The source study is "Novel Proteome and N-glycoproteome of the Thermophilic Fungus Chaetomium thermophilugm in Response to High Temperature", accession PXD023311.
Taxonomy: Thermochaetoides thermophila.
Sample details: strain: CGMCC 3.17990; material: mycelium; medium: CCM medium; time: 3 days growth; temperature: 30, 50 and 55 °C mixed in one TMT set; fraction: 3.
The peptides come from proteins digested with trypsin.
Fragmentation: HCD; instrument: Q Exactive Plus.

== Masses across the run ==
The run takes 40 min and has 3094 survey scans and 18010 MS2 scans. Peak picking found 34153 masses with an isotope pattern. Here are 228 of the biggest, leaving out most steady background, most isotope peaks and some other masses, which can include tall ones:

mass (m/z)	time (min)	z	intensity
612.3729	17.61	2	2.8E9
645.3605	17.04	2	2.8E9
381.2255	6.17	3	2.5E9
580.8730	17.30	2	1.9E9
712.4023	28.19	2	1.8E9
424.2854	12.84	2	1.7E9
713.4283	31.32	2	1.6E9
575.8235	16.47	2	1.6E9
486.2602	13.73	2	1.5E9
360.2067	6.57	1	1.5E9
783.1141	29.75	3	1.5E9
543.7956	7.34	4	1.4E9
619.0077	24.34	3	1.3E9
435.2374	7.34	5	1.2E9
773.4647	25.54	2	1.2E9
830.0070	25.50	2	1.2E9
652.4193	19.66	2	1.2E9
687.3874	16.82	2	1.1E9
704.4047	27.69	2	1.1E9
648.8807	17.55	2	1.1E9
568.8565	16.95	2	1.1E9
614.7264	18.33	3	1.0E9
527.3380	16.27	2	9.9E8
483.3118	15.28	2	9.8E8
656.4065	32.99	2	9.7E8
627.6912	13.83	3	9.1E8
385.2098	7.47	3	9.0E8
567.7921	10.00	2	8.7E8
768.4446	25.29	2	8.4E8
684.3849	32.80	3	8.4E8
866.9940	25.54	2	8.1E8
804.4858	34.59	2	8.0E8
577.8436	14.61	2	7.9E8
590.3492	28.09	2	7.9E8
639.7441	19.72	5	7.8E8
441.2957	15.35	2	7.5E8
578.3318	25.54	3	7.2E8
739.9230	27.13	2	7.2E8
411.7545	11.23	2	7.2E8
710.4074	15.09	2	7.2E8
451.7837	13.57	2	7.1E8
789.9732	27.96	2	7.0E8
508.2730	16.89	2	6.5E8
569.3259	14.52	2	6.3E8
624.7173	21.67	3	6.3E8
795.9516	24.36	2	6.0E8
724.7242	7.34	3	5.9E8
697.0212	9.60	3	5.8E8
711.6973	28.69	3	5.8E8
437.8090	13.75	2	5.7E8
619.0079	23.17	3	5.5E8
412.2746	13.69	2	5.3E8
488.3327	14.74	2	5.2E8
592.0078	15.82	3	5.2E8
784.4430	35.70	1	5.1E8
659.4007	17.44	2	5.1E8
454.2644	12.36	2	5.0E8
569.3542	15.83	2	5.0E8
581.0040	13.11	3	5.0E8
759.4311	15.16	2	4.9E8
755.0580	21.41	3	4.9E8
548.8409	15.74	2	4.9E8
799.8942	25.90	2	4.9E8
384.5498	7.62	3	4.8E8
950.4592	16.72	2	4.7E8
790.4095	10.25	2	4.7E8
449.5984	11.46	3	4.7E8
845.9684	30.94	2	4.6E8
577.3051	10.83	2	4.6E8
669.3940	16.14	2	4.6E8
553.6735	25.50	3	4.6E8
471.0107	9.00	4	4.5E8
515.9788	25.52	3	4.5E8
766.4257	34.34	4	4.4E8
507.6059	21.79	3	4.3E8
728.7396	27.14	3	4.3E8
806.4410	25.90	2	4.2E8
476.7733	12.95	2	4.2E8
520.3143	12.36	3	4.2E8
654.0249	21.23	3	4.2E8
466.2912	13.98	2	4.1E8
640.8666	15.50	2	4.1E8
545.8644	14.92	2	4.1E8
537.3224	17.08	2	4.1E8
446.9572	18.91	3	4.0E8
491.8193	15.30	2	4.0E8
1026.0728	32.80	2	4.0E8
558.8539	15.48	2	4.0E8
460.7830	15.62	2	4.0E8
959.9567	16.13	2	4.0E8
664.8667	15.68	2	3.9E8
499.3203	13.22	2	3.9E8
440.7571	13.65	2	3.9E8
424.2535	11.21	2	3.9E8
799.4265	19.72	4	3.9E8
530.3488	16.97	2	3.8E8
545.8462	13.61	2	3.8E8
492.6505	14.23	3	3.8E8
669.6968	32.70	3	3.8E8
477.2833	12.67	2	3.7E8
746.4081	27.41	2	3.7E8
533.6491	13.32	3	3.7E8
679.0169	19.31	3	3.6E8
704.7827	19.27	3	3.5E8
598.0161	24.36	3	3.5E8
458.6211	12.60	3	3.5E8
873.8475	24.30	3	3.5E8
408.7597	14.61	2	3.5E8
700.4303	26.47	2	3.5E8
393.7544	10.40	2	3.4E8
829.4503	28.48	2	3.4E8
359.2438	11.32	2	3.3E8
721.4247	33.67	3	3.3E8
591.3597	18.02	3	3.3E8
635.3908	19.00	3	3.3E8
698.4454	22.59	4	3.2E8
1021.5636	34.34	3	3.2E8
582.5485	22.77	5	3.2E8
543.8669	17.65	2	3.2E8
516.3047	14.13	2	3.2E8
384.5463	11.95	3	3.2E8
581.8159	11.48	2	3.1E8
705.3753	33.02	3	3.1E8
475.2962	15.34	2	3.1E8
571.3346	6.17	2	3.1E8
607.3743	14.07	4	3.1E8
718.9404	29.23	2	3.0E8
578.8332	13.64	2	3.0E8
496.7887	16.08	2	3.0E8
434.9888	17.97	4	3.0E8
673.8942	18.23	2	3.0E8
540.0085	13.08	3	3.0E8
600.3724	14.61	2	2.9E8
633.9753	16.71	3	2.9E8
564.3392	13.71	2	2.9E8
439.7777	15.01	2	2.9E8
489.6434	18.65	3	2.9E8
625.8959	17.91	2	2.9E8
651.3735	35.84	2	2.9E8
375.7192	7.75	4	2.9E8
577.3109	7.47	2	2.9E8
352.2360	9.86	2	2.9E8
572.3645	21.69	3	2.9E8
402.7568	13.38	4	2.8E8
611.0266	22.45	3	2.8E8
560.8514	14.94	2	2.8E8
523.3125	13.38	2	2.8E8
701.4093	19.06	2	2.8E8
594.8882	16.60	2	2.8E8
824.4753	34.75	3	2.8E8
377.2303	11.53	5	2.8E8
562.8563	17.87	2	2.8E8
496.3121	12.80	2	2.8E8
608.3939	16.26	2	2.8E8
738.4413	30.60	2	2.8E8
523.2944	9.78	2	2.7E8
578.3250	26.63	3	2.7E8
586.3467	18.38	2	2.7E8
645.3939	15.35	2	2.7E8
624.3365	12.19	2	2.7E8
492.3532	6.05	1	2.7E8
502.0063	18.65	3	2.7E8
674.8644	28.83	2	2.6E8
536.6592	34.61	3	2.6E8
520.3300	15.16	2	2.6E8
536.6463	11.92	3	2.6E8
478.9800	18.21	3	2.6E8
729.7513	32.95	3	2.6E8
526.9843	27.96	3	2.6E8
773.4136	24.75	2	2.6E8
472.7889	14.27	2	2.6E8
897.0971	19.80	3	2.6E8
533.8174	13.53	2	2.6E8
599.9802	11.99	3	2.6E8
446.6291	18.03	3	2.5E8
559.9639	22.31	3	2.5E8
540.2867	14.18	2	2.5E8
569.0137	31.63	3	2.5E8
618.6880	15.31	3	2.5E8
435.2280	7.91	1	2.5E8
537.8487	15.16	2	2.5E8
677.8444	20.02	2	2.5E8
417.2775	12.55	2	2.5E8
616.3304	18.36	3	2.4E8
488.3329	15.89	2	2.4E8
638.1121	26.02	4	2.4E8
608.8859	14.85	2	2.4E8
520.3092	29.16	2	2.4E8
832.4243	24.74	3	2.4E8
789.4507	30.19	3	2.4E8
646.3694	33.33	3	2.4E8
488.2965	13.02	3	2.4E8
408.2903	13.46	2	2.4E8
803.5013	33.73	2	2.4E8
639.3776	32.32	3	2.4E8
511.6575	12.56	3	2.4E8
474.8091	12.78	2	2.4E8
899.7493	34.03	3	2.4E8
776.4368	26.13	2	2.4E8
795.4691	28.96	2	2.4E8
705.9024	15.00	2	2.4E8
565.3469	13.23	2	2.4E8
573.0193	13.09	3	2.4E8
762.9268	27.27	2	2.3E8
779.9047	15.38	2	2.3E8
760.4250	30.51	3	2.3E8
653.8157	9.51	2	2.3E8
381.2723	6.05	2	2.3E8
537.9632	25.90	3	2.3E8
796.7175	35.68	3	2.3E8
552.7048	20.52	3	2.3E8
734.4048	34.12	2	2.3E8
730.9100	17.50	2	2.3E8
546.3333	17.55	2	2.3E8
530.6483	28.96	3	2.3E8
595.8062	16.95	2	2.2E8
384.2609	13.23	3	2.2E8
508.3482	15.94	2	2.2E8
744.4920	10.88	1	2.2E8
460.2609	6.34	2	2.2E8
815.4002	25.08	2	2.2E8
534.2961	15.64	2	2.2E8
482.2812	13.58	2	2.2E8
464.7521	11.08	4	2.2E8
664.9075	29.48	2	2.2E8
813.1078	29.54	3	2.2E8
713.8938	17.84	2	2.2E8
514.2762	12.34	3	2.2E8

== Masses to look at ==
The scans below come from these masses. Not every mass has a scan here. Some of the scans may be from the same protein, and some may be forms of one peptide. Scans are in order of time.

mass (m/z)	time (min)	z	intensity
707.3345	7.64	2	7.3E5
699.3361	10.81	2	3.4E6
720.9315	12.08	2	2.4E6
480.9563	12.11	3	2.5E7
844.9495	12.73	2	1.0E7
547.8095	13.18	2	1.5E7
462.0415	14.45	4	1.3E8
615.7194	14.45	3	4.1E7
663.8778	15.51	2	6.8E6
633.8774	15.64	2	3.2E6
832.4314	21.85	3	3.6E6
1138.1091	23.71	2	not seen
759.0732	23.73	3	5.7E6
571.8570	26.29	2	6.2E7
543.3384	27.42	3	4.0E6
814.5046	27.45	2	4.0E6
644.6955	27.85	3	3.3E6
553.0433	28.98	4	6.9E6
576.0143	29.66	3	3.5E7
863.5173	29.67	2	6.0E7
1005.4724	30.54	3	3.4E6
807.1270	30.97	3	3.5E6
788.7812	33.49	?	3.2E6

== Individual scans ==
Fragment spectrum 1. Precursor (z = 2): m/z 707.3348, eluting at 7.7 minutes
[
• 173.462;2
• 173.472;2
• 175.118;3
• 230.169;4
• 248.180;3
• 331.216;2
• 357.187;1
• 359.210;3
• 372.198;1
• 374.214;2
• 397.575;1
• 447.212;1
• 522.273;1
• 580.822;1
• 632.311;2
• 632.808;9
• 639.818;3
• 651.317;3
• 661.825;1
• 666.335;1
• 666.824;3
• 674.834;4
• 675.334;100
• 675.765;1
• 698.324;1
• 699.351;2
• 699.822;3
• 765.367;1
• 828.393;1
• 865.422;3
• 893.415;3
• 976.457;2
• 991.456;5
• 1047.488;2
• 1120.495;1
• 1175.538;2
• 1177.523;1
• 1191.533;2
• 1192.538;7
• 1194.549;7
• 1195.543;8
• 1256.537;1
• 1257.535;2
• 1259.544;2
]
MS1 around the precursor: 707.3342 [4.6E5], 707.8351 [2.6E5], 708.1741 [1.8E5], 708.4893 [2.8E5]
Peak annotations: 175.118 is y1 +R | 374.214 is y3 +AQ | 359.210 is b1 +(tmt)-E | 522.273 is b2 +Y | 651.317 is b3 +E | 765.367 is b4 +N | 893.415 is b5 +Q | 357.187 is y3-NH3 | 699.351 is y6-CH4SO | 828.393 is y7-CH4SO | 991.456 is y8-CH4SO | 976.457 is b6-CH4SO | 1047.488 is b7-CH4SO | 331.216 is a1 | 865.422 is a5 | 675.334 is parent-CH4SO^2+ | 698.324 is parent-H2O^2+ | 230.169 is whole tag
Ranked matches:
1. (tmt)-EYENQM(ox)AQR 90%
Protein: ABC transporter domain-containing protein (CTHT_0041040, G0SA53, Chaetomium thermophilum)

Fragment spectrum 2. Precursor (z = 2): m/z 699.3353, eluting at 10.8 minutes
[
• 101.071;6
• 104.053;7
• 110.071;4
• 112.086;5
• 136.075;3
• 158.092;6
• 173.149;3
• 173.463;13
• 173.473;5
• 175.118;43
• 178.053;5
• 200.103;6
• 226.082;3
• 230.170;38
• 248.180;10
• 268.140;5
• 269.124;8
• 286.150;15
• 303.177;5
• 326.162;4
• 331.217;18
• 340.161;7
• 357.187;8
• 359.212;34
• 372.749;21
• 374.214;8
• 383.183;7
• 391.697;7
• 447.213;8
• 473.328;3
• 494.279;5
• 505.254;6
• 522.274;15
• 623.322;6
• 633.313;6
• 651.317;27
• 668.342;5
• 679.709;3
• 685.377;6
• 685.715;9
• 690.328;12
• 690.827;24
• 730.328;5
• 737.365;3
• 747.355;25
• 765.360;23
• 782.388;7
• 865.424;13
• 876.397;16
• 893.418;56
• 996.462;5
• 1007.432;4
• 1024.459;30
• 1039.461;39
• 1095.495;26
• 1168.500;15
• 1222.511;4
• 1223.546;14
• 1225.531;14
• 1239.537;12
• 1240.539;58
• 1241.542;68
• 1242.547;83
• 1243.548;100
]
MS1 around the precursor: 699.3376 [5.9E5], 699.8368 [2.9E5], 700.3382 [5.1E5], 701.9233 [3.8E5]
Against scan 1, the neutral mass is about 16.00 Da lighter. The peaks in common include scan 1's b1, b2, b3, b4, b5, y1 and y3.
Peak annotations: 175.118 is y1 +R | 303.177 is y2 +Q | 374.214 is y3 +A | 505.254 is y4 +M | 633.313 is y5 +Q | 747.355 is y6 +N | 876.397 is y7 +E | 1039.461 is y8 +Y | 359.212 is b1 +(tmt)-E | 522.274 is b2 +Y | 651.317 is b3 +E | 765.360 is b4 +N | 893.418 is b5 +Q | 1024.459 is b6 +M | 1095.495 is b7 +A | 1223.546 is b8 +Q | 158.092 is y1-NH3 | 286.150 is y2-NH3 | 357.187 is y3-NH3 | 730.328 is y6-NH3 | 1007.432 is b6-NH3 | 331.217 is a1 | 494.279 is a2 | 623.322 is a3 | 737.365 is a4 | 865.424 is a5 | 996.462 is a6 | 690.328 is parent-H2O^2+ | 690.827 is parent-NH3^2+ | 200.103 is int. AQ | 101.071 is immonium Q | 104.053 is immonium M | 112.086 is immonium R-NH3 | 136.075 is immonium Y | 230.170 is whole tag
Ranked matches:
1. (tmt)-EYENQMAQR 99%
Protein: ABC transporter domain-containing protein (CTHT_0041040, G0SA53, Chaetomium thermophilum)

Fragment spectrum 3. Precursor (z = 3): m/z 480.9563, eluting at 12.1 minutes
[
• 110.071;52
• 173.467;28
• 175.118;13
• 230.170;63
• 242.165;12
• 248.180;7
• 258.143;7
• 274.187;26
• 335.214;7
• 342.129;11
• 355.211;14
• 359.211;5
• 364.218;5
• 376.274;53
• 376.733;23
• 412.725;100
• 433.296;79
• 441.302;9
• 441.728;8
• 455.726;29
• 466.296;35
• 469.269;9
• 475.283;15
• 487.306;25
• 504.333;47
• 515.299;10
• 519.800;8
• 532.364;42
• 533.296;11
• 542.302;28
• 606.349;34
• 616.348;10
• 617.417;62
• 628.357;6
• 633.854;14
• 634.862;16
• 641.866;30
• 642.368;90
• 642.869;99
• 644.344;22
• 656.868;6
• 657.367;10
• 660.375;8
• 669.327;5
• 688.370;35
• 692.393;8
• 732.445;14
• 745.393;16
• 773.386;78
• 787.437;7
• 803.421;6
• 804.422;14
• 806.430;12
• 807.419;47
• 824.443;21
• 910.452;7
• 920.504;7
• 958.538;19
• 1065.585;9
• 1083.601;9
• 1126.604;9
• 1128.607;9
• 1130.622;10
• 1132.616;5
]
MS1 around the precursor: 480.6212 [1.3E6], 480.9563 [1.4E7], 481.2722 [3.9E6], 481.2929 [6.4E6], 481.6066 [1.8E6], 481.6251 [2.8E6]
Peak annotations: 376.274 is y1 +K(tmt) | 504.333 is y2 +Q | 617.417 is y3 +L | 732.445 is y4 +D | 958.538 is y6 +PE | 242.165 is b2^2+ +(tmt)-PR | 355.211 is b4^2+ +PE | 824.443 is b5 +D | 412.725 is b5^2+ | 469.269 is b6^2+ +L | 1065.585 is b7 +Q | 533.296 is b7^2+ | 487.306 is y2-NH3 | 466.296 is b2-NH3 | 692.393 is b4-NH3 | 806.430 is b5-H2O | 807.419 is b5-NH3 | 920.504 is b6-NH3 | 475.283 is parent-NH3^3+ | 342.129 is int. PED | 230.170 is whole tag
Ranked matches:
1. (tmt)-PRPEDLQK(tmt) 99%
Protein: Prohibitin-like protein (CTHT_0006590, G0RYG3, Chaetomium thermophilum)

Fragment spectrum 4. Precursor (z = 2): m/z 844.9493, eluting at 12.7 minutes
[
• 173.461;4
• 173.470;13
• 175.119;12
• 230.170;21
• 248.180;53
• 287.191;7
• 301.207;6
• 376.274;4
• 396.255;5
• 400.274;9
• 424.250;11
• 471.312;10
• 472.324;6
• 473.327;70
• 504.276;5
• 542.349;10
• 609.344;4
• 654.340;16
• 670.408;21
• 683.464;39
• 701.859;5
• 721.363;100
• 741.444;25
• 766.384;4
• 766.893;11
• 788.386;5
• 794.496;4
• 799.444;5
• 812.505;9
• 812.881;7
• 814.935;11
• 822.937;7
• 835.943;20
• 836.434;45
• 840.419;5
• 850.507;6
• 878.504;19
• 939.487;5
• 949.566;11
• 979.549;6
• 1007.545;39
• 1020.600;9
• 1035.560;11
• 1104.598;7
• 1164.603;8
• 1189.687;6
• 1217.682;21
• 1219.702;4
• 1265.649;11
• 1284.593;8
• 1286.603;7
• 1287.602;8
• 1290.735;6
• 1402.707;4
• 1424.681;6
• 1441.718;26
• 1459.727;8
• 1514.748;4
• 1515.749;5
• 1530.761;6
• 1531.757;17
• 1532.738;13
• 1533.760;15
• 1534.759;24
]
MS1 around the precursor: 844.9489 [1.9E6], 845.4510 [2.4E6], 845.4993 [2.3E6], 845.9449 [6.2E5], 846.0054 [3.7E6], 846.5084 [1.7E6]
Peak annotations: none
Ranked matches: unassigned
Several fragments fit a peptide of similar m/z: (tmt)-AVAAQAHEPIPK(tmt), 2+, precursor 845.50. Ions: 376.274 is y1 | 400.274 is b2 | 471.312 is b3 | 473.327 is y2 | 542.349 is b4 | 670.408 is b5 | 683.464 is y4 | 741.444 is b6 | 812.505 is y5 | 878.504 is b7 | 949.566 is y6 | 1007.545 is b8 | 1020.600 is y7 | 1104.598 is b9 | 1217.682 is b10 | 1219.702 is y9 | 1290.735 is y10

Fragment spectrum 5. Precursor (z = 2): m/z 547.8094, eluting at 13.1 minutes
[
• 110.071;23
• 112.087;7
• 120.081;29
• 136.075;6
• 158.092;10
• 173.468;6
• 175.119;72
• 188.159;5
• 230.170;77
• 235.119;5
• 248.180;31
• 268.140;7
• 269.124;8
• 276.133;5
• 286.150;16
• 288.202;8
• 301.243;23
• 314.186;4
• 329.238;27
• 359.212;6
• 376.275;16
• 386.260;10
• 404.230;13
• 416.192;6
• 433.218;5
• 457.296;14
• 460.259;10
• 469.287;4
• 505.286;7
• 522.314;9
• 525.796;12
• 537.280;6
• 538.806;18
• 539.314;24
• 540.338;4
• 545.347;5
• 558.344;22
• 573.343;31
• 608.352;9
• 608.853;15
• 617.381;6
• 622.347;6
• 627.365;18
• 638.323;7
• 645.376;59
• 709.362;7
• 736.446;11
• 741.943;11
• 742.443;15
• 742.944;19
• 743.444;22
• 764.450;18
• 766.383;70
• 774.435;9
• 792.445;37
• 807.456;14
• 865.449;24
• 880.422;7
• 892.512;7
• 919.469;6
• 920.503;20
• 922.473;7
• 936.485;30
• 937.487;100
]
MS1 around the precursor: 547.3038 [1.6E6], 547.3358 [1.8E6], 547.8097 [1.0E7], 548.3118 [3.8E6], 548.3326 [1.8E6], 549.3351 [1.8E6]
Peak annotations: 175.119 is y1 +R | 537.280 is y4 +SFQ | 638.323 is y5 +T | 709.362 is y6 +A | 766.383 is y7 +G | 329.238 is b1 +(tmt)-V | 386.260 is b2 +G | 457.296 is b3 +A | 558.344 is b4 +T | 645.376 is b5 +S | 792.445 is b6 +F | 920.503 is b7 +Q | 158.092 is y1-NH3 | 286.150 is y2-NH3 | 433.218 is y3-NH3 | 540.338 is b4-H2O | 627.365 is b5-H2O | 774.435 is b6-H2O | 301.243 is a1 | 617.381 is a5 | 764.450 is a6 | 892.512 is a7 | 538.806 is parent-H2O^2+ | 276.133 is int. FQ | 112.087 is immonium R-NH3 | 120.081 is immonium F | 230.170 is whole tag
Ranked matches:
1. (tmt)-VGATSFQR 99%
Protein: NADPH:adrenodoxin oxidoreductase, mitochondrial (CTHT_0034180, G0S649, Chaetomium thermophilum)

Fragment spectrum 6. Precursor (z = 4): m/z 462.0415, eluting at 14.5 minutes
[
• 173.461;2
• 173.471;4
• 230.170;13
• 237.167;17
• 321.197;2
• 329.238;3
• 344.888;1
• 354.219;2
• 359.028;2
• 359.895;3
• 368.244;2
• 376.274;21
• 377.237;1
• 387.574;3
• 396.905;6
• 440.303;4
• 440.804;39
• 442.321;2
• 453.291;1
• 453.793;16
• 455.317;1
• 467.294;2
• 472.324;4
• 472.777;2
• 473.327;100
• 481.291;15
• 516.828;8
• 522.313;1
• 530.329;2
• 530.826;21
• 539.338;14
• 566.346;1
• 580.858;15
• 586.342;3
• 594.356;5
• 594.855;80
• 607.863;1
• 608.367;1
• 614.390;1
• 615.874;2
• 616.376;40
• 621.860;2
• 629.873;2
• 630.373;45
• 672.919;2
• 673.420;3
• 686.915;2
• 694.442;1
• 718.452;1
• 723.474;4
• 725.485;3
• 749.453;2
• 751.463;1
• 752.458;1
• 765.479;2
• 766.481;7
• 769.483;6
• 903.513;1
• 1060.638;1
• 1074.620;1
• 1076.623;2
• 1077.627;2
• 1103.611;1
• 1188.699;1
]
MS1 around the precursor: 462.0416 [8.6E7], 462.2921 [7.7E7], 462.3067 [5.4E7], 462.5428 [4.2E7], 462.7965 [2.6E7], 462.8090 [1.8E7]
Peak annotations: 376.274 is y1 +K(tmt) | 473.327 is y2 +P | 237.167 is y2^2+ | 329.238 is b1 +(tmt)-V | 442.321 is b2 +L | 368.244 is b4^2+ +HR | 481.291 is b6^2+ +PE | 321.197 is b6^3+ | 1060.638 is b7 +V | 530.826 is b7^2+ | 354.219 is b7^3+ | 1188.699 is b8 +Q | 594.855 is b8^2+ | 396.905 is b8^3+ | 630.373 is b9^2+ +A | 686.915 is b10^2+ +L | 455.317 is y2-H2O | 718.452 is b4-NH3 | 472.777 is b6-NH3^2+ | 522.313 is b7-NH3^2+ | 586.342 is b8-NH3^2+ | 621.860 is b9-NH3^2+ | 230.170 is whole tag
Ranked matches:
1. (tmt)-VLHRPEVQALPK(tmt) 99%
Protein: Prohibitin (CTHT_0063420, G0SEE1, Chaetomium thermophilum)

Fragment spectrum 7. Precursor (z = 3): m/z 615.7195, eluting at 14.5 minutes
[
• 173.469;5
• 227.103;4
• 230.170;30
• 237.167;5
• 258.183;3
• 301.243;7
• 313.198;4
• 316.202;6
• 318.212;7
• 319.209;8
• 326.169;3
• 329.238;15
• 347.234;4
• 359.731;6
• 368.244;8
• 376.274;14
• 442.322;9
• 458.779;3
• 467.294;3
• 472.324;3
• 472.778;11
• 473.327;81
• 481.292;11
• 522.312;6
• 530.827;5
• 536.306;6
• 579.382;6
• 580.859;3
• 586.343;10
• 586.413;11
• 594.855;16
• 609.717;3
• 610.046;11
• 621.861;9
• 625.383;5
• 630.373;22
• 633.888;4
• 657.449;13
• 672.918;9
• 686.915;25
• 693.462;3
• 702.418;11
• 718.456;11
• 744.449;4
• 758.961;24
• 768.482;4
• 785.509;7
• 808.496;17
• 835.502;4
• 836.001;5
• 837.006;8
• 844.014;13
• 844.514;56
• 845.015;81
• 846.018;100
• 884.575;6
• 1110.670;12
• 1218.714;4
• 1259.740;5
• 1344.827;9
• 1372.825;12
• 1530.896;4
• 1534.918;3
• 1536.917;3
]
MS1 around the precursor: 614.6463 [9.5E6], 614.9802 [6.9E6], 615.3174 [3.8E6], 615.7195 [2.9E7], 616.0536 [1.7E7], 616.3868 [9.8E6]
The same neutral mass as scan 6, at another charge and at about the same time. Recurring here: scan 6's b6^2+, b7^2+, b8^2+, b9^2+, b10^2+, y1, y2 and y2^2+.
Peak annotations: 376.274 is y1 +K(tmt) | 473.327 is y2 +P | 237.167 is y2^2+ | 586.413 is y3 +L | 657.449 is y4 +A | 785.509 is y5 +Q | 884.575 is y6 +V | 1110.670 is y8 +PE | 633.888 is y9^2+ +R | 702.418 is y10^2+ +H | 758.961 is y11^2+ +L | 329.238 is b1 +(tmt)-V | 442.322 is b2 +L | 579.382 is b3 +H | 368.244 is b4^2+ +R | 481.292 is b6^2+ +PE | 530.827 is b7^2+ +V | 594.855 is b8^2+ +Q | 1259.740 is b9 +A | 630.373 is b9^2+ | 1372.825 is b10 +L | 686.915 is b10^2+ | 768.482 is y5-NH3 | 718.456 is b4-NH3 | 359.731 is b4-NH3^2+ | 472.778 is b6-NH3^2+ | 522.312 is b7-NH3^2+ | 586.343 is b8-NH3^2+ | 621.861 is b9-NH3^2+ | 301.243 is a1 | 1344.827 is a10 | 609.717 is parent-H2O^3+ | 610.046 is parent-NH3^3+ | 227.103 is int. PE | 326.169 is int. PEV | 230.170 is whole tag
Ranked matches:
1. (tmt)-VLHRPEVQALPK(tmt) 99%
Protein: Prohibitin (CTHT_0063420, G0SEE1, Chaetomium thermophilum)

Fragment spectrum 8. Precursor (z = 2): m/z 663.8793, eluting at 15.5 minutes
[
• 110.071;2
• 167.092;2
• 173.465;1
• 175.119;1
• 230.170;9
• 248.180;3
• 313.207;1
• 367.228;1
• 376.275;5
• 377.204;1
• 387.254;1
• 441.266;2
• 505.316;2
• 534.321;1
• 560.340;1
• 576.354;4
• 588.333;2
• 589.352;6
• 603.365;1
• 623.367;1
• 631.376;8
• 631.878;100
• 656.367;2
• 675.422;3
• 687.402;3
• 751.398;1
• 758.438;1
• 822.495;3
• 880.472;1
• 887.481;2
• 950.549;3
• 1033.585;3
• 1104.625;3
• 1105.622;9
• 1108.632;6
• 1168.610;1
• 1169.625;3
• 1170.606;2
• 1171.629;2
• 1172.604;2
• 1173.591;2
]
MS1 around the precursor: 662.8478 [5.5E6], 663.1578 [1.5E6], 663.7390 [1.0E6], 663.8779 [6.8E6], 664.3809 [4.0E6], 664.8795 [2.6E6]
Peak annotations: 376.275 is y1 +K(tmt) | 505.316 is y2 +E | 576.354 is y3 +A | 675.422 is y4 +V | 822.495 is y5 +F | 950.549 is y6 +Q | 377.204 is b1 +(tmt)-M(ox) | 751.398 is b4 +QFV | 441.266 is b2-CH4SO | 588.333 is b3-CH4SO | 687.402 is b4-CH4SO | 758.438 is b5-CH4SO | 887.481 is b6-CH4SO | 631.878 is parent-CH4SO^2+ | 230.170 is whole tag
Ranked matches:
1. (tmt)-M(ox)QFVAEK(tmt) 90%
Protein: Putative aryl-alcohol protein (CTHT_0046570, G0S9N9, Chaetomium thermophilum)

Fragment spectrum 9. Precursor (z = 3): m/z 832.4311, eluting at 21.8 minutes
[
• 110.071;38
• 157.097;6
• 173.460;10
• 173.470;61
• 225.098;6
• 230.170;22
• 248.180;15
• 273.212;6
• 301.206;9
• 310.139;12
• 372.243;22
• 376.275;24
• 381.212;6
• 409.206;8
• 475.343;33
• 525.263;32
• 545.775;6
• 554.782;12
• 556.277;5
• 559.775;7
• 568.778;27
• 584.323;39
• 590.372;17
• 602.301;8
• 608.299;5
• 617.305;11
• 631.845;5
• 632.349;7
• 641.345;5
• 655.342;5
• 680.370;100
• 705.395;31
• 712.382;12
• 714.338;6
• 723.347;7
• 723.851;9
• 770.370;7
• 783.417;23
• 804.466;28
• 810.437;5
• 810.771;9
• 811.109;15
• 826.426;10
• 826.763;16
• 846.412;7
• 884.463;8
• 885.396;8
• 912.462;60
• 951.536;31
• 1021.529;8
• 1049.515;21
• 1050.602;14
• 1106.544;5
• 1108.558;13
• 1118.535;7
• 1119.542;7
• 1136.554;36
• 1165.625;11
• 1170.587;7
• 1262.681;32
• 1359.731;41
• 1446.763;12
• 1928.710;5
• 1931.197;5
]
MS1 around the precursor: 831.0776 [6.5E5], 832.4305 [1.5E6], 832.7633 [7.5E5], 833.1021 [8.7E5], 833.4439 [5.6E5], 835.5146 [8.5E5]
Peak annotations: 376.275 is y1 +K(tmt) | 475.343 is y2 +V | 590.372 is y3 +D | 705.395 is y4 +D | 804.466 is y5 +V | 951.536 is y6 +F | 1050.602 is y7 +V | 1165.625 is y8 +D | 1262.681 is y9 +P | 631.845 is y9^2+ | 1359.731 is y10 +P | 680.370 is y10^2+ | 1446.763 is y11 +S | 301.206 is b1 +(tmt)-A | 372.243 is b2 +A | 584.323 is b4 +PN(deam) | 641.345 is b5 +G | 712.382 is b6 +A | 783.417 is b7 +A | 912.462 is b8 +E | 1049.515 is b9 +H | 525.263 is b9^2+ | 1136.554 is b10 +S | 568.778 is b10^2+ | 617.305 is b11^2+ +P | 723.347 is b13^2+ +PD | 846.412 is b15^2+ +VF | 1118.535 is b10-H2O | 559.775 is b10-H2O^2+ | 608.299 is b11-H2O^2+ | 714.338 is b13-H2O^2+ | 273.212 is a1 | 884.463 is a8 | 1021.529 is a9 | 1108.558 is a10 | 826.426 is parent-H2O^3+ | 225.098 is int. HS | 310.139 is int. PPD | 409.206 is int. PPDV | 556.277 is int. PPDVF | 655.342 is int. PPDVFV | 110.071 is immonium H | 230.170 is whole tag | 632.349 is y9^2+ 13C | 723.851 is b13^2+ 13C | 826.763 is parent-H2O^3+ 13C | 1119.542 is b10-H2O 13C
Ranked matches:
1. (tmt)-AAPN(deam)GAAEHSPPDVFVDDVK(tmt) 98%
Protein: GPI ethanolamine phosphate transferase 1 (CTHT_0034050, G0S637, Chaetomium thermophilum)

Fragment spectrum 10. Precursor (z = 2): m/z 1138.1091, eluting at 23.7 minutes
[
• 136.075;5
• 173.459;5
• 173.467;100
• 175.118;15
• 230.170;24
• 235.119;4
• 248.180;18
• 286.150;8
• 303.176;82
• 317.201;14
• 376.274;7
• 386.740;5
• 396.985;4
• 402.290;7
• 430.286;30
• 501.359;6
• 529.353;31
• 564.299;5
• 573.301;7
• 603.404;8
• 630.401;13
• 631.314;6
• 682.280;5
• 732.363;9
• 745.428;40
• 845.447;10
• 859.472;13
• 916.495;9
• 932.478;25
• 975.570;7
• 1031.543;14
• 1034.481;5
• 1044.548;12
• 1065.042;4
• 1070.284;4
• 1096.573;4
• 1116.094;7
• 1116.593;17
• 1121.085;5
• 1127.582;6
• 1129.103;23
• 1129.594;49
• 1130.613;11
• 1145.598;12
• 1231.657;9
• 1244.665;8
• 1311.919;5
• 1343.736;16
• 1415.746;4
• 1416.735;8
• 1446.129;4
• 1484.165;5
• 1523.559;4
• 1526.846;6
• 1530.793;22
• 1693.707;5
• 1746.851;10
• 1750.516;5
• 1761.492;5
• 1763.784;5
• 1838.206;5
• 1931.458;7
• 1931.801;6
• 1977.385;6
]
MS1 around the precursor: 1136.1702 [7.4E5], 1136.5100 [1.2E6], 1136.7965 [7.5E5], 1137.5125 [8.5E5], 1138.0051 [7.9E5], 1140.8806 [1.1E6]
Peak annotations: 175.118 is y1 +R | 303.176 is y2 +Q | 631.314 is y5 +NVD | 732.363 is y6 +T | 845.447 is y7 +L | 932.478 is y8 +S | 1031.543 is y9 +V | 1130.613 is y10 +V | 1231.657 is y11 +T | 1416.735 is y13 +GQ | 1530.793 is y14 +N | 1746.851 is y16 +TD | 317.201 is b1 +(tmt)-S | 430.286 is b2 +L | 529.353 is b3 +V | 630.401 is b4 +T | 745.428 is b5 +D | 859.472 is b6 +N | 916.495 is b7 +G | 1044.548 is b8 +Q | 1145.598 is b9 +T | 1244.665 is b10 +V | 1343.736 is b11 +V | 286.150 is y2-NH3 | 1127.582 is b9-H2O | 402.290 is a2 | 501.359 is a3 | 1129.103 is parent-H2O^2+ | 1129.594 is parent-NH3^2+ | 230.170 is whole tag
Ranked matches:
1. (tmt)-SLVTDNGQTVVSLTNVDQR 99%
Protein: Uncharacterized protein (CTHT_0010920, G0S0R0, Chaetomium thermophilum)

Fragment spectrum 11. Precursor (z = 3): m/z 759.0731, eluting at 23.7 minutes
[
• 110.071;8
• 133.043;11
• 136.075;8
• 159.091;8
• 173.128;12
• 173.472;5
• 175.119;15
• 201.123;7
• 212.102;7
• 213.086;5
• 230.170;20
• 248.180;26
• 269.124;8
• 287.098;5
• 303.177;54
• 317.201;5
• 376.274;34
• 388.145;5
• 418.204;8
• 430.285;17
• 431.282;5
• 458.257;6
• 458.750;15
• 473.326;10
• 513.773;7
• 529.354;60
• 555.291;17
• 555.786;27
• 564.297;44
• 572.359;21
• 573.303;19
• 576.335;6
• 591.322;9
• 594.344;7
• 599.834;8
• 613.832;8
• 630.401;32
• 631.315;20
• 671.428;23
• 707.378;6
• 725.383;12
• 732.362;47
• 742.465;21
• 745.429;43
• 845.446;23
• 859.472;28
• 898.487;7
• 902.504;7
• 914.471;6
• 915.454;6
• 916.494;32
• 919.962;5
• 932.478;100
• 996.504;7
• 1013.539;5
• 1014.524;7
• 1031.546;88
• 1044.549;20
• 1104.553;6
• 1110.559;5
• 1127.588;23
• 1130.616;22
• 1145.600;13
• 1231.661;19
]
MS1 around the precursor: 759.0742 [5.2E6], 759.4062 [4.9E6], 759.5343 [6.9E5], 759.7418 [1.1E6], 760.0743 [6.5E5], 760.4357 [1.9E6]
The same neutral mass as scan 10, at another charge and at about the same time. Recurring here: scan 10's y2, y5, y6, y7, y8, y9, y10 and y11.
Peak annotations: 175.119 is y1 +R | 303.177 is y2 +Q | 418.204 is y3 +D | 631.315 is y5 +NV | 732.362 is y6 +T | 845.446 is y7 +L | 932.478 is y8 +S | 1031.546 is y9 +V | 1130.616 is y10 +V | 1231.661 is y11 +T | 317.201 is b1 +(tmt)-S | 430.285 is b2 +L | 529.354 is b3 +V | 630.401 is b4 +T | 745.429 is b5 +D | 859.472 is b6 +N | 916.494 is b7 +G | 1044.549 is b8 +Q | 1145.600 is b9 +T | 914.471 is y8-H2O | 915.454 is y8-NH3 | 1013.539 is y9-H2O | 1014.524 is y9-NH3 | 898.487 is b7-H2O | 1127.588 is b9-H2O | 173.128 is int. VT-CO | 201.123 is int. VT | 287.098 is int. DNG | 388.145 is int. TDNG | 230.170 is whole tag
Ranked matches:
1. (tmt)-SLVTDNGQTVVSLTNVDQR 99%
Protein: Uncharacterized protein (CTHT_0010920, G0S0R0, Chaetomium thermophilum)

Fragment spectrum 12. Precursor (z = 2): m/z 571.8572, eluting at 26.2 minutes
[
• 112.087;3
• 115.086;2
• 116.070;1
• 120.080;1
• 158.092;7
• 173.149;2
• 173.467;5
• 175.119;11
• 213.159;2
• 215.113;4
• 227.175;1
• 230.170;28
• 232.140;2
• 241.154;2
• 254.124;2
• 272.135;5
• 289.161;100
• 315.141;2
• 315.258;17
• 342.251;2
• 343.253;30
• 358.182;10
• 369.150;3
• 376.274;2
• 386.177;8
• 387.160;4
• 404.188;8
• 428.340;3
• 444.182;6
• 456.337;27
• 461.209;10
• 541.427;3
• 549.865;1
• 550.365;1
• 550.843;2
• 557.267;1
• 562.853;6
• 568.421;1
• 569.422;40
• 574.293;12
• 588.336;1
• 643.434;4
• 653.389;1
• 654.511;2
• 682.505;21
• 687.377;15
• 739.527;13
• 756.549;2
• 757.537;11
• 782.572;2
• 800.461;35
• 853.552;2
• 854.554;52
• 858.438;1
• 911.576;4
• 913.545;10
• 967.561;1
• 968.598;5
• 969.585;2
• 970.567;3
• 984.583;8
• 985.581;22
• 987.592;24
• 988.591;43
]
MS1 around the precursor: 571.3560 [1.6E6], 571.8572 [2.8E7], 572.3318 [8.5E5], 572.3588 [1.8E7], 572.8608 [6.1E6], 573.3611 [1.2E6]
Peak annotations: none
Ranked matches: no confident match

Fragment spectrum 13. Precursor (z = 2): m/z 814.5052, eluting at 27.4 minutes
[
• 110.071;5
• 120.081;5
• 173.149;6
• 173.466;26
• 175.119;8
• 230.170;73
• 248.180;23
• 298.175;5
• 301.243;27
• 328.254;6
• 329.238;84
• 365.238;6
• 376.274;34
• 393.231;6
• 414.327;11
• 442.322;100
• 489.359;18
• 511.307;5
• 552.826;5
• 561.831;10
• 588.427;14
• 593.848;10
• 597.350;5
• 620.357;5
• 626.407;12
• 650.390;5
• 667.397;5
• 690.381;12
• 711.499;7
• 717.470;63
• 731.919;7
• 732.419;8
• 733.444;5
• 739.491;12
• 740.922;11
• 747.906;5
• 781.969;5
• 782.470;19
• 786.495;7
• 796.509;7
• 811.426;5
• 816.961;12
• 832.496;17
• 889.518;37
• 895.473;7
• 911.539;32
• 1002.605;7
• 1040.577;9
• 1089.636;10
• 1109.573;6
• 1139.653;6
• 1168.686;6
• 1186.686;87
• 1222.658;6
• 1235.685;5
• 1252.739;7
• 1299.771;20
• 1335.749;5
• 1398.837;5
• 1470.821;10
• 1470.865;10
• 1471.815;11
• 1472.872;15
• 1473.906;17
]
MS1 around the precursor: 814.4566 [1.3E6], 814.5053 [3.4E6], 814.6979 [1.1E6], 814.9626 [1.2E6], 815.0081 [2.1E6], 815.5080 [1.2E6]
Peak annotations: 376.274 is y1 +K(tmt) | 489.359 is y2 +L | 588.427 is y3 +V | 717.470 is y4 +E | 832.496 is y5 +N(deam) | 889.518 is y6 +G | 1002.605 is y7 +I | 1089.636 is y8 +S | 1186.686 is y9 +P | 593.848 is y9^2+ | 1299.771 is y10 +L | 650.390 is y10^2+ | 329.238 is b1 +(tmt)-V | 442.322 is b2 +L | 626.407 is b4 +PS | 739.491 is b5 +I | 796.509 is b6 +G | 911.539 is b7 +N(deam) | 1040.577 is b8 +E | 1139.653 is b9 +V | 1252.739 is b10 +L | 1168.686 is y9-H2O | 301.243 is a1 | 414.327 is a2 | 711.499 is a5 | 298.175 is int. LPS | 230.170 is whole tag
Ranked matches:
1. (tmt)-VLPSIGN(deam)EVLK(tmt) 99%
Protein: Prohibitin (CTHT_0063420, G0SEE1, Chaetomium thermophilum)

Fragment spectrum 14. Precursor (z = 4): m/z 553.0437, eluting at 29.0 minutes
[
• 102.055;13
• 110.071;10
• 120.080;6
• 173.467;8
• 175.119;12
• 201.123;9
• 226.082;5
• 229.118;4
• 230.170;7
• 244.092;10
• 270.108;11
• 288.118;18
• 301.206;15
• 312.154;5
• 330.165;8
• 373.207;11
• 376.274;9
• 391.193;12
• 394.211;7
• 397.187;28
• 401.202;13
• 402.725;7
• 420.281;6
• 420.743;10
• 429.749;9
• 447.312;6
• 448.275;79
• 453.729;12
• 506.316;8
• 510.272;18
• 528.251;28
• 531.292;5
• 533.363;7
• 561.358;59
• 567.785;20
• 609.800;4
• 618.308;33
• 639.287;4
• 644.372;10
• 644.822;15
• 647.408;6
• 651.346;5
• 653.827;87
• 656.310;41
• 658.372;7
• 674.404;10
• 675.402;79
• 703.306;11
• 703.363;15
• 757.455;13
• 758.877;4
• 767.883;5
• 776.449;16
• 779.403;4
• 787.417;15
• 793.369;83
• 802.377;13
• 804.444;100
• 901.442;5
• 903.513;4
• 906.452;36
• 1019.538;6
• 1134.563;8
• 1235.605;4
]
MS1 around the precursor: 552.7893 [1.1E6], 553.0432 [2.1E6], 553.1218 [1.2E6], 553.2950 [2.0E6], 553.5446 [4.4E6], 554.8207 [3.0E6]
Peak annotations: 175.119 is y1 +R | 391.193 is y3 +SE | 528.251 is y4 +H | 656.310 is y5 +Q | 793.369 is y6 +H | 397.187 is y6^2+ | 906.452 is y7 +I | 453.729 is y7^2+ | 1019.538 is y8 +I | 510.272 is y8^2+ | 1134.563 is y9 +D | 567.785 is y9^2+ | 1235.605 is y10 +T | 618.308 is y10^2+ | 653.827 is y11^2+ +A | 703.363 is y12^2+ +V | 767.883 is y13^2+ +E | 301.206 is b1 +(tmt)-A | 448.275 is b2 +F | 561.358 is b3 +L | 675.402 is b4 +N | 804.444 is b5 +E | 903.513 is b6 +V | 639.287 is y5-NH3 | 609.800 is y10-NH3^2+ | 644.822 is y11-H2O^2+ | 758.877 is y13-H2O^2+ | 658.372 is b4-NH3 | 787.417 is b5-NH3 | 420.281 is a2 | 533.363 is a3 | 647.408 is a4 | 776.449 is a5 | 201.123 is int. EV-CO | 226.082 is int. NE-H2O | 229.118 is int. EV | 244.092 is int. NE | 270.108 is int. ATD-H2O | 288.118 is int. ATD | 312.154 is int. TDI-H2O | 330.165 is int. TDI | 401.202 is int. EVAT | 102.055 is immonium E | 110.071 is immonium H | 120.080 is immonium F | 230.170 is whole tag
Ranked matches:
1. (tmt)-AFLNEVATDIIHQHSER 99%
Protein: ABC transporter domain-containing protein (CTHT_0041040, G0SA53, Chaetomium thermophilum)

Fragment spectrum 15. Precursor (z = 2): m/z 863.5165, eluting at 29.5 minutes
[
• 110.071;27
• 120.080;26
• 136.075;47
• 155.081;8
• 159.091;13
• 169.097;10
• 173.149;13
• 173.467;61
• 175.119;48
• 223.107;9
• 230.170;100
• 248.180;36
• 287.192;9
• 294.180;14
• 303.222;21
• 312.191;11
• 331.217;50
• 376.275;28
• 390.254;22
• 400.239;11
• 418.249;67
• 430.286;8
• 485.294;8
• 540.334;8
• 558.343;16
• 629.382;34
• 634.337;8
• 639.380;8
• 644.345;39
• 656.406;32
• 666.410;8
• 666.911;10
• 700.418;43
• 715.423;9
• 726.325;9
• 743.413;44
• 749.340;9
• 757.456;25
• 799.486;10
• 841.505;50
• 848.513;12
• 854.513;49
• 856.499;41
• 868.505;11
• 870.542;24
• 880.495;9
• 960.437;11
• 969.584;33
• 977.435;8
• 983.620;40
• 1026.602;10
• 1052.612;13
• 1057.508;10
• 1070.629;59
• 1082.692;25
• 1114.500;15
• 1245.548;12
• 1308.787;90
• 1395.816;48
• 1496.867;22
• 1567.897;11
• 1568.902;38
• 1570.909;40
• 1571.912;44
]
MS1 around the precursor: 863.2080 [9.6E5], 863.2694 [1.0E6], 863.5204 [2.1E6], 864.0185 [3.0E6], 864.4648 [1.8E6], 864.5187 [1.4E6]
Peak annotations: 175.119 is y1 +R | 656.406 is y6 | 757.456 is y7 +T | 870.542 is y8 +L | 983.620 is y9 +L | 1082.692 is y10 +V | 1308.787 is y12 +PE | 1395.816 is y13 +S | 331.217 is b1 +(tmt)-T | 418.249 is b2 +S | 644.345 is b4 +PE | 743.413 is b5 +V | 856.499 is b6 +L | 969.584 is b7 +L | 1070.629 is b8 +T | 639.380 is y6-NH3 | 400.239 is b2-H2O | 1052.612 is b8-H2O | 303.222 is a1 | 390.254 is a2 | 715.423 is a5 | 854.513 is parent-H2O^2+ | 294.180 is int. LTP-H2O | 312.191 is int. LTP | 230.170 is whole tag
Ranked matches:
1. (tmt)-TSPEVLLTPLTVAR 99%
Protein: ARP2/3 complex 20 kDa subunit-like protein (CTHT_0011590, G0S0X6, Chaetomium thermophilum)

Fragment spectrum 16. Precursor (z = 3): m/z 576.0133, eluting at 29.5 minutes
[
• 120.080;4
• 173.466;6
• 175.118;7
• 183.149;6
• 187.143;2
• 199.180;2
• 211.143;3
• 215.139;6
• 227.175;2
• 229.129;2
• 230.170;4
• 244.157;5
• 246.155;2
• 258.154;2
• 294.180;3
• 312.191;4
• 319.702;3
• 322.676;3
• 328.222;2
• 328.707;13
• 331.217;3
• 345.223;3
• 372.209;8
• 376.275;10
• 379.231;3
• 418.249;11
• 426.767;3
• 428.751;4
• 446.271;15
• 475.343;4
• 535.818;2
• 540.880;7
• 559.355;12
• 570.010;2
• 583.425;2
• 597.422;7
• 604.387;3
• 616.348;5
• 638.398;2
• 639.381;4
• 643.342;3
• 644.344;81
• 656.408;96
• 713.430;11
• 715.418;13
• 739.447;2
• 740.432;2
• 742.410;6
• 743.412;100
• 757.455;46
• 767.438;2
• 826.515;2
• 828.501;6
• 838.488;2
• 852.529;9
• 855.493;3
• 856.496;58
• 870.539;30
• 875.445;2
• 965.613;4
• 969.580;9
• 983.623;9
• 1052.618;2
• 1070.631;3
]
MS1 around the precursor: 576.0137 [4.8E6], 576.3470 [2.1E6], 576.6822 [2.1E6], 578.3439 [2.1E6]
Same neutral mass as scan 15, at another charge and at about the same time. Recurring here: that scan's b6, b7, b8, y1, y6, y7, y8 and y9.
Peak annotations: 175.118 is y1 +R | 246.155 is y2 +A | 345.223 is y3 +V | 446.271 is y4 +T | 559.355 is y5 +L | 656.408 is y6 +P | 328.707 is y6^2+ | 757.455 is y7 +T | 379.231 is y7^2+ | 870.539 is y8 +L | 983.623 is y9 +L | 331.217 is b1 +(tmt)-T | 418.249 is b2 +S | 644.344 is b4 +PE | 743.412 is b5 +V | 856.496 is b6 +L | 969.580 is b7 +L | 1070.631 is b8 +T | 229.129 is y2-NH3 | 638.398 is y6-H2O | 639.381 is y6-NH3 | 319.702 is y6-H2O^2+ | 739.447 is y7-H2O | 740.432 is y7-NH3 | 852.529 is y8-H2O | 426.767 is y8-H2O^2+ | 965.613 is y9-H2O | 838.488 is b6-H2O | 1052.618 is b8-H2O | 616.348 is a4 | 715.418 is a5 | 828.501 is a6 | 570.010 is parent-H2O^3+ | 183.149 is int. PL-CO | 187.143 is int. LT-CO | 199.180 is int. LL-CO | 211.143 is int. PL | 215.139 is int. LT | 227.175 is int. LL | 294.180 is int. LTP-H2O | 312.191 is int. LTP | 328.222 is int. LLT | 230.170 is whole tag
Ranked matches:
1. (tmt)-TSPEVLLTPLTVAR 99%
Protein: ARP2/3 complex 20 kDa subunit-like protein (CTHT_0011590, G0S0X6, Chaetomium thermophilum)

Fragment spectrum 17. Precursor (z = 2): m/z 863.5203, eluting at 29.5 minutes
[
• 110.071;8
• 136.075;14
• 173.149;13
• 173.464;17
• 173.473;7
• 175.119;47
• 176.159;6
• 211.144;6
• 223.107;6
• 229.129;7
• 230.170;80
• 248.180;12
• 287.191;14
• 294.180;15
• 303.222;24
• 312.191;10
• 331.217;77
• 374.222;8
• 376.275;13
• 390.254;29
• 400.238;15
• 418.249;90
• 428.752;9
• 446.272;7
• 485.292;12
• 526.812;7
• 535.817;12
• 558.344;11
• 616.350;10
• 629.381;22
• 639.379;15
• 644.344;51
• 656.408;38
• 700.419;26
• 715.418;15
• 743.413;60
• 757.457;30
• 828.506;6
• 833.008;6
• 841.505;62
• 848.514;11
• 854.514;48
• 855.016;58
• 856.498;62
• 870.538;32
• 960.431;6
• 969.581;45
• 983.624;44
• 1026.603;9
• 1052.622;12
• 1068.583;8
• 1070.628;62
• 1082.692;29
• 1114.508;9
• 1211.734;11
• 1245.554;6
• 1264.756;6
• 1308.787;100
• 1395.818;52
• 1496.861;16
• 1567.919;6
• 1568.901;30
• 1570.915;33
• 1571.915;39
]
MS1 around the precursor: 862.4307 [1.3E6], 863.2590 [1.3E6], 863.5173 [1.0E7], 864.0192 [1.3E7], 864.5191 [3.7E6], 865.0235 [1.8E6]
The same precursor as scan 15 and at about the same time. The peaks in common include that scan's y1, y6, y7, y8, y9, y10, y12 and y13.
Peak annotations: 175.119 is y1 +R | 446.272 is y4 +TVA | 656.408 is y6 +PL | 757.457 is y7 +T | 870.538 is y8 +L | 983.624 is y9 +L | 1082.692 is y10 +V | 1211.734 is y11 +E | 1308.787 is y12 +P | 1395.818 is y13 +S | 331.217 is b1 +(tmt)-T | 418.249 is b2 +S | 644.344 is b4 +PE | 743.413 is b5 +V | 856.498 is b6 +L | 969.581 is b7 +L | 1070.628 is b8 +T | 229.129 is y2-NH3 | 639.379 is y6-NH3 | 400.238 is b2-H2O | 1052.622 is b8-H2O | 303.222 is a1 | 390.254 is a2 | 616.350 is a4 | 715.418 is a5 | 828.506 is a6 | 854.514 is parent-H2O^2+ | 211.144 is int. PL | 294.180 is int. LTP-H2O | 312.191 is int. LTP | 230.170 is whole tag | 855.016 is parent-H2O^2+ 13C
Ranked matches:
1. (tmt)-TSPEVLLTPLTVAR 99%
Protein: ARP2/3 complex 20 kDa subunit-like protein (CTHT_0011590, G0S0X6, Chaetomium thermophilum)

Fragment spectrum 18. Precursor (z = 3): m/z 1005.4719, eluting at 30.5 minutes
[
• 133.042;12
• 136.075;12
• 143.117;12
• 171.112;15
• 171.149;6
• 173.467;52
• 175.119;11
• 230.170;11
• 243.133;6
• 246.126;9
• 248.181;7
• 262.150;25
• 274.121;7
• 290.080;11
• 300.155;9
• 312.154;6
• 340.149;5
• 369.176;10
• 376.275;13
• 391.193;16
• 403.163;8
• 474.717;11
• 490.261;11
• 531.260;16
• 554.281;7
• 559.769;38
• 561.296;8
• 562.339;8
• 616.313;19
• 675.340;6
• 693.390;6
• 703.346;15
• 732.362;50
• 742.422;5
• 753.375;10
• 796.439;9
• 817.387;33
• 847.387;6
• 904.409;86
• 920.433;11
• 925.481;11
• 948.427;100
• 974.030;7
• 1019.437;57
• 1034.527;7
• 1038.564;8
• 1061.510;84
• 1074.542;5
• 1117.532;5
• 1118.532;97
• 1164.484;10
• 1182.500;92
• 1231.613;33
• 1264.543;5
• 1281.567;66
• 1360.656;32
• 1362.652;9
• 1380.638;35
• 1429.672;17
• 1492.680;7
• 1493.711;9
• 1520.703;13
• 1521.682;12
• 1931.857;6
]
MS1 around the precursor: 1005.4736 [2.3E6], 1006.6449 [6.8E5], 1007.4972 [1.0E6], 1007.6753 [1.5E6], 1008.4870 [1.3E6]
Peak annotations: 175.119 is y1 +R | 262.150 is y2 +S | 391.193 is y3 +E | 490.261 is y4 +V | 561.296 is y5 +A | 675.340 is y6 +N | 732.362 is y7 +G | 847.387 is y8 +D | 904.409 is y9 +G | 1019.437 is y10 +D | 1182.500 is y11 +Y | 1281.567 is y12 +V | 1380.638 is y13 +V | 1493.711 is y14 +I | 703.346 is b5 | 817.387 is b7 +GG | 948.427 is b8 +M | 1061.510 is b9 +I | 1118.532 is b10 +G | 1231.613 is b11 +I | 1360.656 is b12 +E | 1164.484 is y11-H2O | 1264.543 is y12-NH3 | 920.433 is a8 | 143.117 is int. IG-CO | 171.112 is int. IG | 243.133 is int. IE | 246.126 is int. C(cam)I-CO | 274.121 is int. C(cam)I | 290.080 is int. EC(cam) | 300.155 is int. GIE | 403.163 is int. IEC(cam) | 133.042 is immonium C(cam) | 136.075 is immonium Y | 230.170 is whole tag
Ranked matches:
1. (tmt)-TGEGEGGMIGIEC(cam)IVVYDGDGNAVESR selected as M+1 99%
Protein: L-asparaginase-like protein (CTHT_0041660, G0SAB3, Chaetomium thermophilum)

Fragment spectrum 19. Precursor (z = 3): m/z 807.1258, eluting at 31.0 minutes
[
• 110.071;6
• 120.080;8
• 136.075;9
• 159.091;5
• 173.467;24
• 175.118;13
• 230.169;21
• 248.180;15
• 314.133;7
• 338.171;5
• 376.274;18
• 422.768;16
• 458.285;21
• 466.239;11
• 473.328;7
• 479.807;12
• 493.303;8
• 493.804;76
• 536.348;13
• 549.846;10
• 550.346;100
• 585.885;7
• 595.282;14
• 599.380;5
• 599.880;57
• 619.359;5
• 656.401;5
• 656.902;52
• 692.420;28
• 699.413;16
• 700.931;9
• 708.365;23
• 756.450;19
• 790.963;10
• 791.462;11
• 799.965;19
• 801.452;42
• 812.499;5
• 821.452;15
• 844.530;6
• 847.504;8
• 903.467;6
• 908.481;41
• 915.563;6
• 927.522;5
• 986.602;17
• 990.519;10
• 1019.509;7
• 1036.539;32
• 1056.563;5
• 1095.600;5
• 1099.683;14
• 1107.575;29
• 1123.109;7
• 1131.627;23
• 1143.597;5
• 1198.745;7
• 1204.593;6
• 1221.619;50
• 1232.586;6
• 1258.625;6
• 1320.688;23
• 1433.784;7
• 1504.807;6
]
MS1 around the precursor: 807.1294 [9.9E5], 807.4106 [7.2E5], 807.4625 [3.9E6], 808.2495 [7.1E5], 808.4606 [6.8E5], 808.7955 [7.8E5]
Peak annotations: 175.118 is y1 +R | 466.239 is y3 +QY | 595.282 is y4 +E | 708.365 is y5 +L | 821.452 is y6 +I | 908.481 is y7 +S | 1036.539 is y8 +Q | 1107.575 is y9 +A | 1221.619 is y10 +N | 1320.688 is y11 +V | 1433.784 is y12 +L | 1504.807 is y13 +A | 844.530 is b4 | 422.768 is b4^2+ | 915.563 is b5 +A | 458.285 is b5^2+ | 986.602 is b6 +A | 493.804 is b6^2+ | 1099.683 is b7 +L | 550.346 is b7^2+ | 1198.745 is b8 +V | 599.880 is b8^2+ | 656.902 is b9^2+ +N | 692.420 is b10^2+ +A | 756.450 is b11^2+ +Q | 799.965 is b12^2+ +S | 1019.509 is y8-NH3 | 1204.593 is y10-NH3 | 790.963 is b12-H2O^2+ | 847.504 is b13-H2O^2+ | 801.452 is parent-NH3^3+ | 136.075 is immonium Y | 230.169 is whole tag | 791.462 is b12-H2O^2+ 13C
Ranked matches:
1. (tmt)-GK(tmt)AEAALVNAQSILEQYR 99%
Protein: GPI ethanolamine phosphate transferase 1 (CTHT_0034050, G0S637, Chaetomium thermophilum)

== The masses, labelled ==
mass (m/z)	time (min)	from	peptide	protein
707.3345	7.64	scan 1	(tmt)-EYENQM(ox)AQR	ABC transporter domain-containing protein (G0SA53)
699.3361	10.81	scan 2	(tmt)-EYENQMAQR	ABC transporter domain-containing protein (G0SA53)
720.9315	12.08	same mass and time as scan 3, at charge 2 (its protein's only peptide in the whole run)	(tmt)-PRPEDLQK(tmt)	Prohibitin-like protein (G0RYG3) (rests on one peptide)
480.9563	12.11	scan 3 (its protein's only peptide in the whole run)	(tmt)-PRPEDLQK(tmt)	Prohibitin-like protein (G0RYG3) (rests on one peptide)
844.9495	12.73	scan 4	unlabelled	-
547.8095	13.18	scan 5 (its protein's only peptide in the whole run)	(tmt)-VGATSFQR	NADPH:adrenodoxin oxidoreductase, mitochondrial (G0S649) (rests on one peptide)
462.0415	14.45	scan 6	(tmt)-VLHRPEVQALPK(tmt)	Prohibitin (G0SEE1)
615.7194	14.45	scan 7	(tmt)-VLHRPEVQALPK(tmt)	Prohibitin (G0SEE1)
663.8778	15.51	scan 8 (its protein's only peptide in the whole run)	(tmt)-M(ox)QFVAEK(tmt)	Putative aryl-alcohol protein (G0S9N9) (rests on one peptide)
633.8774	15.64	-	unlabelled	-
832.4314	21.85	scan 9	(tmt)-AAPN(deam)GAAEHSPPDVFVDDVK(tmt)	GPI ethanolamine phosphate transferase 1 (G0S637)
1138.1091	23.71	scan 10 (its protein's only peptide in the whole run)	(tmt)-SLVTDNGQTVVSLTNVDQR	Uncharacterized protein (G0S0R0) (rests on one peptide)
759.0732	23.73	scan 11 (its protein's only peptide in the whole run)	(tmt)-SLVTDNGQTVVSLTNVDQR	Uncharacterized protein (G0S0R0) (rests on one peptide)
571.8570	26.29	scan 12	unlabelled	-
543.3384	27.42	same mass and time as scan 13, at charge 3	(tmt)-VLPSIGN(deam)EVLK(tmt)	Prohibitin (G0SEE1)
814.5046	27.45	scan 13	(tmt)-VLPSIGN(deam)EVLK(tmt)	Prohibitin (G0SEE1)
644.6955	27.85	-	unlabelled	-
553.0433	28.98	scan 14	(tmt)-AFLNEVATDIIHQHSER	ABC transporter domain-containing protein (G0SA53)
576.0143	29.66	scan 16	(tmt)-TSPEVLLTPLTVAR	ARP2/3 complex 20 kDa subunit-like protein (G0S0X6)
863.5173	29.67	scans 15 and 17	(tmt)-TSPEVLLTPLTVAR	ARP2/3 complex 20 kDa subunit-like protein (G0S0X6)
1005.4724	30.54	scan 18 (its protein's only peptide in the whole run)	(tmt)-TGEGEGGMIGIEC(cam)IVVYDGDGNAVESR selected as M+1	L-asparaginase-like protein (G0SAB3) (rests on one peptide)
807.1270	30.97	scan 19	(tmt)-GK(tmt)AEAALVNAQSILEQYR	GPI ethanolamine phosphate transferase 1 (G0S637)
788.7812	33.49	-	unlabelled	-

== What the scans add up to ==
- Scans 1, 2 and 14: 2 peptides of ABC transporter domain-containing protein (CTHT_0041040, G0SA53, Chaetomium thermophilum). These scans cover residues 423-439 and 465-473 of its 750 residues.
- Scans 6, 7 and 13: 2 peptides of Prohibitin (CTHT_0063420, G0SEE1, Chaetomium thermophilum). These scans cover residues 94-105 and 118-128 of its 276 residues.
- Scans 9 and 19: 2 peptides of GPI ethanolamine phosphate transferase 1 (CTHT_0034050, G0S637, Chaetomium thermophilum). These scans cover residues 374-391 and 891-910 of its 918 residues.